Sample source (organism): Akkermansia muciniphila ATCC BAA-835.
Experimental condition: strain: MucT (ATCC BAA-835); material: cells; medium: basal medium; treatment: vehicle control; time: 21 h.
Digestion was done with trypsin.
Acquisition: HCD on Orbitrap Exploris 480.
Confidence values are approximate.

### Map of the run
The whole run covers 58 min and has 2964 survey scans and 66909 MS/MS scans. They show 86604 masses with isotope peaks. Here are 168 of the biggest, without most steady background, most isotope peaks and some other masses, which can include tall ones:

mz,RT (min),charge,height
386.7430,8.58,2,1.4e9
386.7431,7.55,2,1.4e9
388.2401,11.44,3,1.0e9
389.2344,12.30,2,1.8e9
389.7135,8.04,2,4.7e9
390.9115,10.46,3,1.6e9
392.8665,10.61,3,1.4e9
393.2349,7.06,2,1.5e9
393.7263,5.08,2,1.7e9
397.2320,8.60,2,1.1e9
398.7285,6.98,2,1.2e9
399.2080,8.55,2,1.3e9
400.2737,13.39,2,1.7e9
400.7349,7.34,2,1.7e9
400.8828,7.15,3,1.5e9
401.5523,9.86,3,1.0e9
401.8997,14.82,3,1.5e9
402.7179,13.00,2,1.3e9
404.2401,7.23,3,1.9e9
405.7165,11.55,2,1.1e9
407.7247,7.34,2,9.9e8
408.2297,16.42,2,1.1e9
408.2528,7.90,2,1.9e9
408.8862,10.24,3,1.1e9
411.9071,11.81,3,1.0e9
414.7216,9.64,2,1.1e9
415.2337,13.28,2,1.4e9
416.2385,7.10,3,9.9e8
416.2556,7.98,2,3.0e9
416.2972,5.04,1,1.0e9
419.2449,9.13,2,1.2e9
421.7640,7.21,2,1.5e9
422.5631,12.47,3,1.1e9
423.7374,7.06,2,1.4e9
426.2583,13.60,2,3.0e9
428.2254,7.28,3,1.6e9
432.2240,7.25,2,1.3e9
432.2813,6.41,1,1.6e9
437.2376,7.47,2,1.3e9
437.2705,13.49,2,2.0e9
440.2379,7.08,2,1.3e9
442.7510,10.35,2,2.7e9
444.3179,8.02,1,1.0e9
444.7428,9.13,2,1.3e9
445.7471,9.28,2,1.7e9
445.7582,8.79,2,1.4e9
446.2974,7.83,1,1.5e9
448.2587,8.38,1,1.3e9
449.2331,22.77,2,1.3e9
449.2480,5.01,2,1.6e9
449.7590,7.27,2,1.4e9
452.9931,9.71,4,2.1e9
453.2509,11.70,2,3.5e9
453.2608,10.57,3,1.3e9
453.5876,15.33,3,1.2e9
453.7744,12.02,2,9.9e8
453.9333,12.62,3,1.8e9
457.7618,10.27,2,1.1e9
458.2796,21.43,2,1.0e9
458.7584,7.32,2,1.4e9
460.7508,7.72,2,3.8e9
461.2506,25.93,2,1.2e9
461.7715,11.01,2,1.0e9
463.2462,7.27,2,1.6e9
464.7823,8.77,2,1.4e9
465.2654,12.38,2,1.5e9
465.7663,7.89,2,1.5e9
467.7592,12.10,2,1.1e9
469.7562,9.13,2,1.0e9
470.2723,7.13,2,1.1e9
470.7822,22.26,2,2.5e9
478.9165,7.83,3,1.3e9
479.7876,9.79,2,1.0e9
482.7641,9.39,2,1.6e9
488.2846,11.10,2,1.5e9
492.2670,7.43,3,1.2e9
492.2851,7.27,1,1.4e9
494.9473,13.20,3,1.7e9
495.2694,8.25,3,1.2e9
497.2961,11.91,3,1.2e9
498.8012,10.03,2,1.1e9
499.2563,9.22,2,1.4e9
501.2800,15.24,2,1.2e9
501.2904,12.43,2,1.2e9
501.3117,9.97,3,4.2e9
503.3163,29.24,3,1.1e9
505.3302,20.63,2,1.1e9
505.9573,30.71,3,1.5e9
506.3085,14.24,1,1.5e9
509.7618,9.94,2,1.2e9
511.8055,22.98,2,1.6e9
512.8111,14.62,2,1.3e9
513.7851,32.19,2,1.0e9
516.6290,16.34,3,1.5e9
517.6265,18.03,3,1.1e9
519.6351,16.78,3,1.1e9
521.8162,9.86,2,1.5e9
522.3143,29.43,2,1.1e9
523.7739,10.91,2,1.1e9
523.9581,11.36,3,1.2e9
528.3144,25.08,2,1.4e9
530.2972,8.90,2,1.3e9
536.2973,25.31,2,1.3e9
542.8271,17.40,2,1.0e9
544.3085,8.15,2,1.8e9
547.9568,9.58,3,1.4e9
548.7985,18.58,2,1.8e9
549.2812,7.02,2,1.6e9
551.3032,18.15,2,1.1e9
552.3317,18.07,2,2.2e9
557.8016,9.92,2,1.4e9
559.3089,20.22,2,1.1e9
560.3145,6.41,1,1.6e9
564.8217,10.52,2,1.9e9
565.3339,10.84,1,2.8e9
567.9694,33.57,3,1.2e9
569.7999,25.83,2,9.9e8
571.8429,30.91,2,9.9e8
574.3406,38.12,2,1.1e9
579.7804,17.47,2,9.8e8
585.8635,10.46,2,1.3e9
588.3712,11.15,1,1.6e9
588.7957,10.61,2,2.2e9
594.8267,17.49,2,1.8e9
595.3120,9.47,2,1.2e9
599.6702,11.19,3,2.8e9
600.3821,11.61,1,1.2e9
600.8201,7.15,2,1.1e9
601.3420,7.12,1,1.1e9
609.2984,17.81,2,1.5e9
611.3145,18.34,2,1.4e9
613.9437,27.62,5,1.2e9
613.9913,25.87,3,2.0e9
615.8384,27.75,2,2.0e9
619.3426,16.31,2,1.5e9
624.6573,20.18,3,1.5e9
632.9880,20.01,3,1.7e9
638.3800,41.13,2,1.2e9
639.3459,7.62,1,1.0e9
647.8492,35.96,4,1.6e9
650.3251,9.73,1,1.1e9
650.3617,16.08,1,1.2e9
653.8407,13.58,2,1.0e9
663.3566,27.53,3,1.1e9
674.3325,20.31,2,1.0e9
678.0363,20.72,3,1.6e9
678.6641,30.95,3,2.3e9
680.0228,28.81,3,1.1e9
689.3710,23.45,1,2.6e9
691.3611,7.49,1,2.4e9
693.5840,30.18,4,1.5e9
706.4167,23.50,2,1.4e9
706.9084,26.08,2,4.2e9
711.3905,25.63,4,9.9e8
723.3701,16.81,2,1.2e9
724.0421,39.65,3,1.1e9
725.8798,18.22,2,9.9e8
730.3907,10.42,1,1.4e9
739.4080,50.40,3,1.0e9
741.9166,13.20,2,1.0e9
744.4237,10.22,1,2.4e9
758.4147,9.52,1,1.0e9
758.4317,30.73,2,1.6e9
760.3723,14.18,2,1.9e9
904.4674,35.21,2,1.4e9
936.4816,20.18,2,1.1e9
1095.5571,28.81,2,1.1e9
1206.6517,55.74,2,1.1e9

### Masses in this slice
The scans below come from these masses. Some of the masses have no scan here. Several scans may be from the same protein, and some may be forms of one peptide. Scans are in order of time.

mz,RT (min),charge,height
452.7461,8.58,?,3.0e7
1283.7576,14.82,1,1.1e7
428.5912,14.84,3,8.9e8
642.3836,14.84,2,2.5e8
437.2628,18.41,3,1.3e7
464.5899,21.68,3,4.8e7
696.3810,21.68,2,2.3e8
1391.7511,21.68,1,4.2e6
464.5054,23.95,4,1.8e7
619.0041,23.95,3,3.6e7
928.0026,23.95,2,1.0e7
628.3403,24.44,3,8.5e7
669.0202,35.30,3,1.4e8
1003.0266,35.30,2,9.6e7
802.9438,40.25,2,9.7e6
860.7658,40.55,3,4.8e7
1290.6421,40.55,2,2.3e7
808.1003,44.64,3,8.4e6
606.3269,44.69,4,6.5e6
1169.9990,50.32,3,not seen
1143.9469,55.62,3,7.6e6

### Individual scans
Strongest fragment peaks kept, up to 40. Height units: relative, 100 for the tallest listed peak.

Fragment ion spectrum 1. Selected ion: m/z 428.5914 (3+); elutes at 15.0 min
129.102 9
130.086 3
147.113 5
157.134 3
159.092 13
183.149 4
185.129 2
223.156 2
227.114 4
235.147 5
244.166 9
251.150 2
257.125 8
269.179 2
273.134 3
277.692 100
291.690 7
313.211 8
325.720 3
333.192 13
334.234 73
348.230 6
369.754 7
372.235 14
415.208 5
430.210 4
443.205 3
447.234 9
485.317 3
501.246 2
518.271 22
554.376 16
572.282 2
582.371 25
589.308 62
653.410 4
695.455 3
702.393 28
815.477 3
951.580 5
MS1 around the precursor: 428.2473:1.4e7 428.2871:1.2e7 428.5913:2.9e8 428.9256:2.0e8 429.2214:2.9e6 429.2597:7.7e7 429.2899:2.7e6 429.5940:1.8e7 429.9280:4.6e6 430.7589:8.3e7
Peaks accounted for: y5 589.308, y6 702.393, b5 582.371, y4 518.271, a5 554.376, b3 372.235, y2 333.192, imm(W) 159.092, y3 447.234, y1-H2O 129.102, int AAN 257.125, b5^2+ 291.690, b6^2+ 348.230, y1 147.113, b9 951.580, b4^2+ 235.147, y3-NH3 430.210, b2-NH3 227.114, y1-NH3 130.086, int AANW 443.205, b6 695.455, y7 815.477, int IA-CO 157.134, int IA 185.129, y4-NH3 501.246, y5-NH3 572.282
Best match: SRKPIIAANWK (confidence 99%)
Source protein: Triosephosphate isomerase (tpiA, B2UP29)

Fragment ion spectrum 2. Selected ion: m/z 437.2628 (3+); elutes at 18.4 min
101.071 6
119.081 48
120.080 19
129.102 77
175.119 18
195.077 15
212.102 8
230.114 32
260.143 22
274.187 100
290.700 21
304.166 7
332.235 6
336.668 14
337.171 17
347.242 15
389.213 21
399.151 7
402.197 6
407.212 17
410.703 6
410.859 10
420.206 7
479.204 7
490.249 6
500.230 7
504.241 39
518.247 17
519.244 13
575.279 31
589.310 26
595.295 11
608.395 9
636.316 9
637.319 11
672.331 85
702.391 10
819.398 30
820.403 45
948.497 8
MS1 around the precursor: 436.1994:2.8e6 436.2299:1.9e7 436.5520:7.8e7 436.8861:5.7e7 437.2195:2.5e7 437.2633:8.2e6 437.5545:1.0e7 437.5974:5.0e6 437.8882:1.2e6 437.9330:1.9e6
Peaks accounted for: no ion series assigned
Best match: no peptide assigned

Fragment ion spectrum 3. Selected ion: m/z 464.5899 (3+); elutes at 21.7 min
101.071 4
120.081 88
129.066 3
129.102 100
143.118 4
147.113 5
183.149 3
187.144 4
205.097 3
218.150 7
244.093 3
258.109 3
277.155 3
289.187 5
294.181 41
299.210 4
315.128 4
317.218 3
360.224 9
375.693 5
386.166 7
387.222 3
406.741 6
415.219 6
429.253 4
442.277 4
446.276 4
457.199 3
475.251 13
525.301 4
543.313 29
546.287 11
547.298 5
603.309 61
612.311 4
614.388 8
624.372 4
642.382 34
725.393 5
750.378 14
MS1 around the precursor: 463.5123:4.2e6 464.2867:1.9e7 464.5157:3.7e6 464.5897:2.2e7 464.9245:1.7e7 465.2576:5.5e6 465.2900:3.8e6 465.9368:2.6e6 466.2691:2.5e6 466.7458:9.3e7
Peaks accounted for: y1-H2O 129.102, imm(F) 120.081, y7 603.309, b6 642.382, b5 543.313, y8 750.378, y5 475.251, y6 546.287, y4 360.224, a6 614.388, y2 218.150, int VISD 415.219, y3 289.187, y1 147.113, y8^2+ 375.693, b6-H2O 624.372, int GADA 315.128, b5-H2O 525.301, int GA-CO 101.071, int ADA 258.109, int FG 205.097, int GA 129.066, int GAD 244.093
Best match: KVISDVFGADAAAK (confidence 99%)
Source protein: Triosephosphate isomerase (tpiA, B2UP29)

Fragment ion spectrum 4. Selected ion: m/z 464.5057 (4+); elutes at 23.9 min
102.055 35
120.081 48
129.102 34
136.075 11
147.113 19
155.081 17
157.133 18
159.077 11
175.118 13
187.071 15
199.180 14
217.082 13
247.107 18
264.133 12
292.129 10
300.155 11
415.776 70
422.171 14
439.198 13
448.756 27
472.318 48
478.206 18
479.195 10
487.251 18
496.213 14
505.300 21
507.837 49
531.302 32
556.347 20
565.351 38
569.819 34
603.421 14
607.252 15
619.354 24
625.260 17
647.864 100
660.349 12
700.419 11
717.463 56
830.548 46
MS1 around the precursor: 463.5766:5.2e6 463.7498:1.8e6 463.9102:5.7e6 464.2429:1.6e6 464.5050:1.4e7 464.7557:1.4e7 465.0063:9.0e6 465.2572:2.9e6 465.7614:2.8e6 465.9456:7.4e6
Peaks accounted for: y7^2+ 415.776, y6 717.463, y9^2+ 507.837, imm(F) 120.081, y8^2+ 472.318, y7 830.548, y10^2+ 565.351, imm(E) 102.055, y1-H2O 129.102, y10-H2O^2+ 556.347, y1 147.113, b4-H2O 478.206, b5 625.260, int GE 187.071, b5-H2O 607.252, y5 603.421, b3-NH3 422.171, b4 496.213, int TD 217.082, b3 439.198, a2 264.133, imm(Y) 136.075, int DAI 300.155, int GE-CO 159.077, b4-NH3 479.195, b2 292.129
Best match: QYFGETDAIINSKIKK (confidence 99%)
Source protein: Triosephosphate isomerase (tpiA, B2UP29)

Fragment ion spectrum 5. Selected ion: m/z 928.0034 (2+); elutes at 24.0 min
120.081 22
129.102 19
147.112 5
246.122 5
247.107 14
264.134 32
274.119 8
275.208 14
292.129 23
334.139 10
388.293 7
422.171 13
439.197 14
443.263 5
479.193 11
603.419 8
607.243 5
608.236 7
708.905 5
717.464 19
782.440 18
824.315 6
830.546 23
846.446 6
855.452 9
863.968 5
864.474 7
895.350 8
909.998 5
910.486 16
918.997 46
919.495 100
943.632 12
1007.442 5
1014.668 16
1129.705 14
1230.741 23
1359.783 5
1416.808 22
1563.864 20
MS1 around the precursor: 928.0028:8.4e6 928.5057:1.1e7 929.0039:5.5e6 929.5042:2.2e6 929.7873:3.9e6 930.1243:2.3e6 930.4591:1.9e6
Same neutral mass as scan 4, in a different charge state and at about the same time. The peaks in common include that scan's b2, b3, y1, y5, y6 and y7.
Peaks accounted for: precursor-NH3^2+ 919.495, precursor-H2O^2+ 918.997, a2 264.134, y7 830.546, y11 1230.741, b2 292.129, imm(F) 120.081, y13 1416.808, y14 1563.864, y1-H2O 129.102, y6 717.464, y14^2+ 782.440, y9 1014.668, y10 1129.705, b3 439.197, y2 275.208, b3-NH3 422.171, y8 943.632, b4-NH3 479.193, int FGE 334.139, y15-NH3^2+ 855.452, b8-NH3 895.350, y5 603.419, b2-H2O 274.119, y15^2+ isotope 864.474, y3 388.293, b5-NH3 608.236, b7-NH3 824.315, y13^2+ 708.905, y15^2+ 863.968, y12 1359.783, y1 147.112, int INSK 443.263, b9-H2O 1007.442
Best match: QYFGETDAIINSKIKK (confidence 99%)
Source protein: Triosephosphate isomerase (tpiA, B2UP29)

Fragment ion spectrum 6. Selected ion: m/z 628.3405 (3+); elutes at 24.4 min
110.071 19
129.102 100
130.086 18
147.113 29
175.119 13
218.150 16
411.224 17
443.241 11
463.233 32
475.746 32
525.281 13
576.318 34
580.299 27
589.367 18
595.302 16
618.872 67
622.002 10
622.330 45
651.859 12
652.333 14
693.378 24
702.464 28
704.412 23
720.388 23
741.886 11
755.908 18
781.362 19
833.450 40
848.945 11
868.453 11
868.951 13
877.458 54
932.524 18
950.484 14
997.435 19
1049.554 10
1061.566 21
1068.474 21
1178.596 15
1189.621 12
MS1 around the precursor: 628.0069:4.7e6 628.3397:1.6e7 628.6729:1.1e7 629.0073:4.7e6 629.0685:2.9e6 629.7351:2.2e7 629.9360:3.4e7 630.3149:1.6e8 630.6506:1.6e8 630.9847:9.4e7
Peaks accounted for: y1-H2O 129.102, precursor-H2O^3+ 622.330, y1 147.113, b9 1068.474, b6 781.362, b8 997.435, y1-NH3 130.086, y5 589.367, b4 595.302, b15^2+ 868.951
Best match: RQYFGETDAIINSKIK (confidence 99%)
Source protein: Triosephosphate isomerase (tpiA, B2UP29)
Likely also present: KGWAHLQEVEKLGGMAK/3 at m/z 628.01, with y2 218.150, b4 443.241, y5 463.233, y6 576.318, b5 580.299, b6 693.378, y7 704.412, y8 833.450, y9 932.524, b8 950.484, b9 1049.554, y10 1061.566, b10 1178.596, y11 1189.621

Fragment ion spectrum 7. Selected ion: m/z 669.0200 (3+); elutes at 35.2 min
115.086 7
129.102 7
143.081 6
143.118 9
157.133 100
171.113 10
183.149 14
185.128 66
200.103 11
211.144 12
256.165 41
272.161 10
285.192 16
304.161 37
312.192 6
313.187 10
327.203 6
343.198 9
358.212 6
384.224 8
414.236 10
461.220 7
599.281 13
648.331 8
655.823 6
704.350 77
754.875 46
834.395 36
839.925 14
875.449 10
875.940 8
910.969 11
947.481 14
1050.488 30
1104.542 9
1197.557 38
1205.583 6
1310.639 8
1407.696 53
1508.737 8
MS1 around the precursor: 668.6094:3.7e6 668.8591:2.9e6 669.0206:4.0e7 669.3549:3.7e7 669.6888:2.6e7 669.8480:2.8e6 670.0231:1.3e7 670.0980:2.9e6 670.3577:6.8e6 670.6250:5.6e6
Peaks accounted for: a2 157.133, y12^2+ 704.350, b2 185.128, y12 1407.696, y13^2+ 754.875, b3 256.165, y10 1197.557, y2 304.161, y7 834.395, y9 1050.488, y15^2+ 839.925, y8 947.481, int PI-CO 183.149, y10^2+ 599.281, int PI 211.144, int AAG 200.103, y17^2+ 910.969, y16^2+ 875.449, int GIT 272.161, int GI 171.113, int IAAG 313.187, int GI-CO 143.118, int AGIT 343.198, y13 1508.737, y5 648.331, b5 384.224, y11 1310.639, int PIFC 461.220, int AA-CO 115.086, int ITP 312.192, b4 327.203, int AA 143.081, y11^2+ 655.823, int PIF 358.212
Best match: AIAAGITPIFCIGETKDER (confidence 99%)
Source protein: Triosephosphate isomerase (tpiA, B2UP29)

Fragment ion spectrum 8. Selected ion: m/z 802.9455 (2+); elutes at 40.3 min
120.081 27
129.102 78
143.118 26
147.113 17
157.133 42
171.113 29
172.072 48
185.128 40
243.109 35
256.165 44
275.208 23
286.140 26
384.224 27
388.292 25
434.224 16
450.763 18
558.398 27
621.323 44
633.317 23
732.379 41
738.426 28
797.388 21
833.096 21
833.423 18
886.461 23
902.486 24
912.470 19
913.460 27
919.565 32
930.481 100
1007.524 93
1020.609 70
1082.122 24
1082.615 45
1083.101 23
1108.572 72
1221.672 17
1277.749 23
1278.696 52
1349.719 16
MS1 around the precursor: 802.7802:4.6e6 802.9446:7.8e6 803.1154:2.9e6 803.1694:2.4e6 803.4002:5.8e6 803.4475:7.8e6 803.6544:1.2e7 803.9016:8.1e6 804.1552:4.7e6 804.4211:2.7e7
Relative to scan 7, this peptide measures about 400.16 Da lighter. The peaks in common include that scan's b2, b3 and b5. Shifted by that mass: scan 7's y7 to 434.224 (y4 here), y10 to 797.388 (y7 here), y12 to 1007.524 (y9 here), y13 to 1108.572 (y10 here).
Peaks accounted for: y9 1007.524, y1-H2O 129.102, y10 1108.572, b3 256.165, a2 157.133, b2 185.128, b5 384.224, imm(F) 120.081, y7 797.388, y1 147.113, y4 434.224, y13 1349.719
Best match: AIAAGITPIFCIGETK (confidence 90%)
Source protein: Triosephosphate isomerase (tpiA, B2UP29)

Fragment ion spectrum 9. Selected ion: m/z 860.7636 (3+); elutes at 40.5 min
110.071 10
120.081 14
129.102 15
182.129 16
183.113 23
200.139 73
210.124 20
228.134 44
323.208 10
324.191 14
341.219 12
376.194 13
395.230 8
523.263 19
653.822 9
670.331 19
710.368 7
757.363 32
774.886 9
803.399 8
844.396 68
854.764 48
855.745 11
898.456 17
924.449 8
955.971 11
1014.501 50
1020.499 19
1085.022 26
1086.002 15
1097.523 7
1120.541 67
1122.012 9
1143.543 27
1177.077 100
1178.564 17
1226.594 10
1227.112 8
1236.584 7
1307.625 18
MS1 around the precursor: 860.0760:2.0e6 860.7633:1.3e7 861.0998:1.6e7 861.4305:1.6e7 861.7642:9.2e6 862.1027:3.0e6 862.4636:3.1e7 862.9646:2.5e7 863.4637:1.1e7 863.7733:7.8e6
Peaks accounted for: y23^2+ 1177.077, a2 200.139, y8 844.396, y22^2+ 1120.541, y10 1014.501, precursor-H2O^3+ 854.764, b2 228.134, y7 757.363, y11 1143.543, y21^2+ 1085.022, b2-H2O 210.124, y5 523.263, y20^2+ 1020.499, b13-NH3 1307.625, y18^2+ 898.456, b3-NH3 324.191, imm(F) 120.081, y4 376.194, b3 341.219, b19^2+ 955.971, b3-H2O 323.208, b13-H2O^2+ 653.822, b15-H2O^2+ 774.886, b8-NH3 924.449, b16-H2O^2+ 803.399, b4-NH3 395.230, b12-NH3 1236.584, b14-H2O^2+ 710.368
Best match: QVIAEEDRPSAGALEGLSSFFGSGR (confidence 99%)
Source protein: Ribonuclease PH (rph, B2UNC2)

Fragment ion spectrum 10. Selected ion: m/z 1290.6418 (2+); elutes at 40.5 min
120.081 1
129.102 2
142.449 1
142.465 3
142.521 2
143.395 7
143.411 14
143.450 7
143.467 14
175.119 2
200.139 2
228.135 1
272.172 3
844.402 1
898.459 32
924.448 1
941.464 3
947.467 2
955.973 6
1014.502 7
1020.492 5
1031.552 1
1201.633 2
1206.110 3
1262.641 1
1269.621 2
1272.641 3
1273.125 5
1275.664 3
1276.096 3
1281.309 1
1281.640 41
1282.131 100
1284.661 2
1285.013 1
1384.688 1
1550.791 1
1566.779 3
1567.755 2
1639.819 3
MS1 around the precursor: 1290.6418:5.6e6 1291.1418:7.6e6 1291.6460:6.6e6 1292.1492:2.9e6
Same neutral mass as scan 9, in a different charge state and at about the same time. Shared peaks include that scan's b2, b19^2+, y8, y10, y18^2+ and y20^2+.
Peaks accounted for: precursor-NH3^2+ 1282.131, precursor-H2O^2+ 1281.640, y18^2+ 898.459, y10 1014.502, b19^2+ 955.973, y20^2+ 1020.492, b8 941.464, b15 1566.779, y17 1639.819, y1 175.119, a2 200.139, b19-NH3^2+ 947.467, y14 1384.688, b8-NH3 924.448, imm(F) 120.081, y8 844.402, b2 228.135
Best match: QVIAEEDRPSAGALEGLSSFFGSGR (confidence 90%)
Source protein: Ribonuclease PH (rph, B2UNC2)

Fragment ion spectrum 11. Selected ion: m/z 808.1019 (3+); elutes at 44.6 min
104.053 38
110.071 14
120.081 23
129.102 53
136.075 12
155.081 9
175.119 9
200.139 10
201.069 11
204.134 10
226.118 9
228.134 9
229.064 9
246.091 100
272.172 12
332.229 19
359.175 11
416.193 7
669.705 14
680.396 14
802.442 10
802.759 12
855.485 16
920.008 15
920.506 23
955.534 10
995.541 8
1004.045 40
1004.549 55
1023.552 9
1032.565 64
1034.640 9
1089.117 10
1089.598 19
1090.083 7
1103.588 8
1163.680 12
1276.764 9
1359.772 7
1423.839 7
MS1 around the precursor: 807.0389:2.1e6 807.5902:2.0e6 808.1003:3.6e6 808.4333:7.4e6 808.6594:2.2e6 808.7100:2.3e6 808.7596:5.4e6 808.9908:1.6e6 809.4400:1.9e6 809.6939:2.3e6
Peaks accounted for: b2 246.091, y19^2+ 1032.565, y18^2+ isotope 1004.549, y1-H2O 129.102, y18^2+ 1004.045, imm(M) 104.053, imm(F) 120.081, y16^2+ isotope 920.506, y3 332.229, y15^2+ 855.485, y16^2+ 920.008, y10 1163.680, b3 359.175, int NI-CO 200.139, y20^2+ 1089.117, y2 204.134, y17^2+ 955.534, y11 1276.764, b2-NH3 229.064, y9 1034.640, y19-H2O^2+ 1023.552, int GP 155.081, int NI 228.134, int GPA 226.118, y18-NH3^2+ 995.541, y12 1423.839, b4 416.193
Best match: MNIGPAEGTQFIESFKNLIKGK (confidence 99%)
Source protein: Triosephosphate isomerase (tpiA, B2UP29)

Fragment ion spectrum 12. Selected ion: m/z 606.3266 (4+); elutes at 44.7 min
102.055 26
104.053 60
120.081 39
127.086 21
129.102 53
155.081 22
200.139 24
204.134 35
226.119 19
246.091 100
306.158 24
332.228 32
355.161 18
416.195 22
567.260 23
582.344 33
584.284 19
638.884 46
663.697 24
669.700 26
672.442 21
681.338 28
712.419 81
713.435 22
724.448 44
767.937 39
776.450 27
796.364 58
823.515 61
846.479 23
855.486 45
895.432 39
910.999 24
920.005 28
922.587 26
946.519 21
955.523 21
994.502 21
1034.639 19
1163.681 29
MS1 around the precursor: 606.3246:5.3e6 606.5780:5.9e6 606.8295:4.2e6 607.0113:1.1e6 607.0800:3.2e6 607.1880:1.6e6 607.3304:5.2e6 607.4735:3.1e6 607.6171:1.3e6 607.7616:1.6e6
Same neutral mass as scan 11, at another charge and at about the same time. Shared peaks include scan 11's b4, y2, y3, y9, y10, y15^2+, y16^2+ and y17^2+.
Peaks accounted for: b2 246.091, y12^2+ 712.419, imm(M) 104.053, y1-H2O 129.102, y11^2+ 638.884, y15^2+ 855.486, y13-NH3^2+ 767.937, imm(F) 120.081, y2 204.134, y10^2+ 582.344, y3 332.228, y10 1163.681, y16^2+ 920.005, y13^2+ 776.450, imm(E) 102.055, y18^3+ 669.700, y16-H2O^2+ 910.999, b6-NH3 567.260, y15-H2O^2+ 846.479, b4 416.195, int GP 155.081, int GP-CO 127.086, y17^2+ 955.523, y6 672.442, y17-H2O^2+ 946.519, b6 584.284, int GPA 226.119, y9 1034.639, int GPAE 355.161
Best match: MNIGPAEGTQFIESFKNLIKGK (confidence 99%)
Source protein: Triosephosphate isomerase (tpiA, B2UP29)

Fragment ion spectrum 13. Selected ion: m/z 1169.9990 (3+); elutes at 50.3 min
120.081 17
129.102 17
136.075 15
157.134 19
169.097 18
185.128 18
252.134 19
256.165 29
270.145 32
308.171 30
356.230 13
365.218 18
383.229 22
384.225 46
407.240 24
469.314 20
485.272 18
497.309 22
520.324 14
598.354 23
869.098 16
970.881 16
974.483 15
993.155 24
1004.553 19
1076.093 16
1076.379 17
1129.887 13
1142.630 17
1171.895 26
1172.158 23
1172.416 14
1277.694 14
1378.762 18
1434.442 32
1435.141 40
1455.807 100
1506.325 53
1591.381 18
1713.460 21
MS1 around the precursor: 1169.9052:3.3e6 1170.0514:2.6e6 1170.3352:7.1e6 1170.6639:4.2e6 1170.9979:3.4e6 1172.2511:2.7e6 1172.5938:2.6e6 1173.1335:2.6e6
Peaks accounted for: y26^2+ 1455.807, y27^2+ 1506.325, b5 384.225, b3 256.165, b7 598.354, b6 497.309, a6 469.314, a2 157.134, b2 185.128, y29^2+ 1591.381, y1-H2O 129.102, imm(F) 120.081, a5 356.230
Best match: AIAAGITPIFCIGETKDERLGGILEPVLEIQLK (confidence 45%) / AIAAGITPIFCIGETKDERLGGILEPVLEIQIK (confidence 15%) / something unlisted (confidence 40%)
The I/L forms fit the peaks equally well.
Source protein: Triosephosphate isomerase (tpiA, B2UP29), if the peptide is right

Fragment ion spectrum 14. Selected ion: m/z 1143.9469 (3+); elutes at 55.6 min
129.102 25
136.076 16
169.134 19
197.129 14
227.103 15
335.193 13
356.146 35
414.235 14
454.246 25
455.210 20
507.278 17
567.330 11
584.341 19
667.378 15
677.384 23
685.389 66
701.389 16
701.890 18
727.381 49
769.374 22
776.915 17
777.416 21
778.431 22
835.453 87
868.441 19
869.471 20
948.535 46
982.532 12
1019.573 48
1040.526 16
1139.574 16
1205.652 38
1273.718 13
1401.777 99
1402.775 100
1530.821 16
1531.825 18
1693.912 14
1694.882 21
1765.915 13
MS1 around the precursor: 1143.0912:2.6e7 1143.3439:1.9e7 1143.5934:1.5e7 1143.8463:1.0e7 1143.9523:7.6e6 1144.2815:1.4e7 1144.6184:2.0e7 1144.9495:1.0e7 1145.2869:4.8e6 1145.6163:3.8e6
Peaks accounted for: y14 isotope 1402.775, y14 1401.777, y9 835.453, b7 685.389, b14^2+ 727.381, y11 1019.573, y10 948.535, y12 1205.652, int PEE 356.146, y1-H2O 129.102, int PVWA 454.246, y7 677.384, y8 778.431, b15^2+ isotope 777.416, b6 584.341, int PV-CO 169.134, y15 isotope 1531.825, y14^2+ isotope 701.890, b15^2+ 776.915, y5 507.278, imm(Y) 136.076, y15 1530.821, b10 1040.526, y14^2+ 701.389, int PE 227.103, b7-H2O 667.378, int GLKD 414.235, int PV 197.129, y3 335.193, int PVWAI 567.330
Best match: GGLKDLTPEEVSNLVIAYEPVWAIGTGLTATSK (confidence 99%)
Source protein: Triosephosphate isomerase (tpiA, B2UP29)

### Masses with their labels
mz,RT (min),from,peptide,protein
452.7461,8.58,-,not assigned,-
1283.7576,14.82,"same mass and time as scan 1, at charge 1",SRKPIIAANWK,tpiA
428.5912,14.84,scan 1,SRKPIIAANWK,tpiA
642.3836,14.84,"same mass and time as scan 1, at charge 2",SRKPIIAANWK,tpiA
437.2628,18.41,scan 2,not assigned,-
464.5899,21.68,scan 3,KVISDVFGADAAAK,tpiA
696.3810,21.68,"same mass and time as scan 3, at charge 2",KVISDVFGADAAAK,tpiA
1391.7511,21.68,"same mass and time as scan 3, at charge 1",KVISDVFGADAAAK,tpiA
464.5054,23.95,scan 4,QYFGETDAIINSKIKK,tpiA
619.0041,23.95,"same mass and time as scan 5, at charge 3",QYFGETDAIINSKIKK,tpiA
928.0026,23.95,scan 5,QYFGETDAIINSKIKK,tpiA
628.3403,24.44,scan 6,RQYFGETDAIINSKIK,tpiA
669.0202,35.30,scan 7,AIAAGITPIFCIGETKDER,tpiA
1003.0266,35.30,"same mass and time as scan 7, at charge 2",AIAAGITPIFCIGETKDER,tpiA
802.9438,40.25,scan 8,AIAAGITPIFCIGETK,tpiA
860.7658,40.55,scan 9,QVIAEEDRPSAGALEGLSSFFGSGR,rph
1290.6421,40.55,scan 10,QVIAEEDRPSAGALEGLSSFFGSGR,rph
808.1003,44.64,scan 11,MNIGPAEGTQFIESFKNLIKGK,tpiA
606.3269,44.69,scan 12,MNIGPAEGTQFIESFKNLIKGK,tpiA
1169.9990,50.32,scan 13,AIAAGITPIFCIGETKDERLGGILEPVLEIQLK (only a guess),"tpiA, if the peptide is right"
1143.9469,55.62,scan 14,GGLKDLTPEEVSNLVIAYEPVWAIGTGLTATSK,tpiA

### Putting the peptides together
- Scans 1, 3, 4, 5, 6, 7, 8, 11, 12 and 14: 8 peptides of Triosephosphate isomerase (tpiA, B2UP29). These scans cover residues 2-34, 102-137, 152-184 and 195-208 of its 254 residues. Scan 13 may belong here too.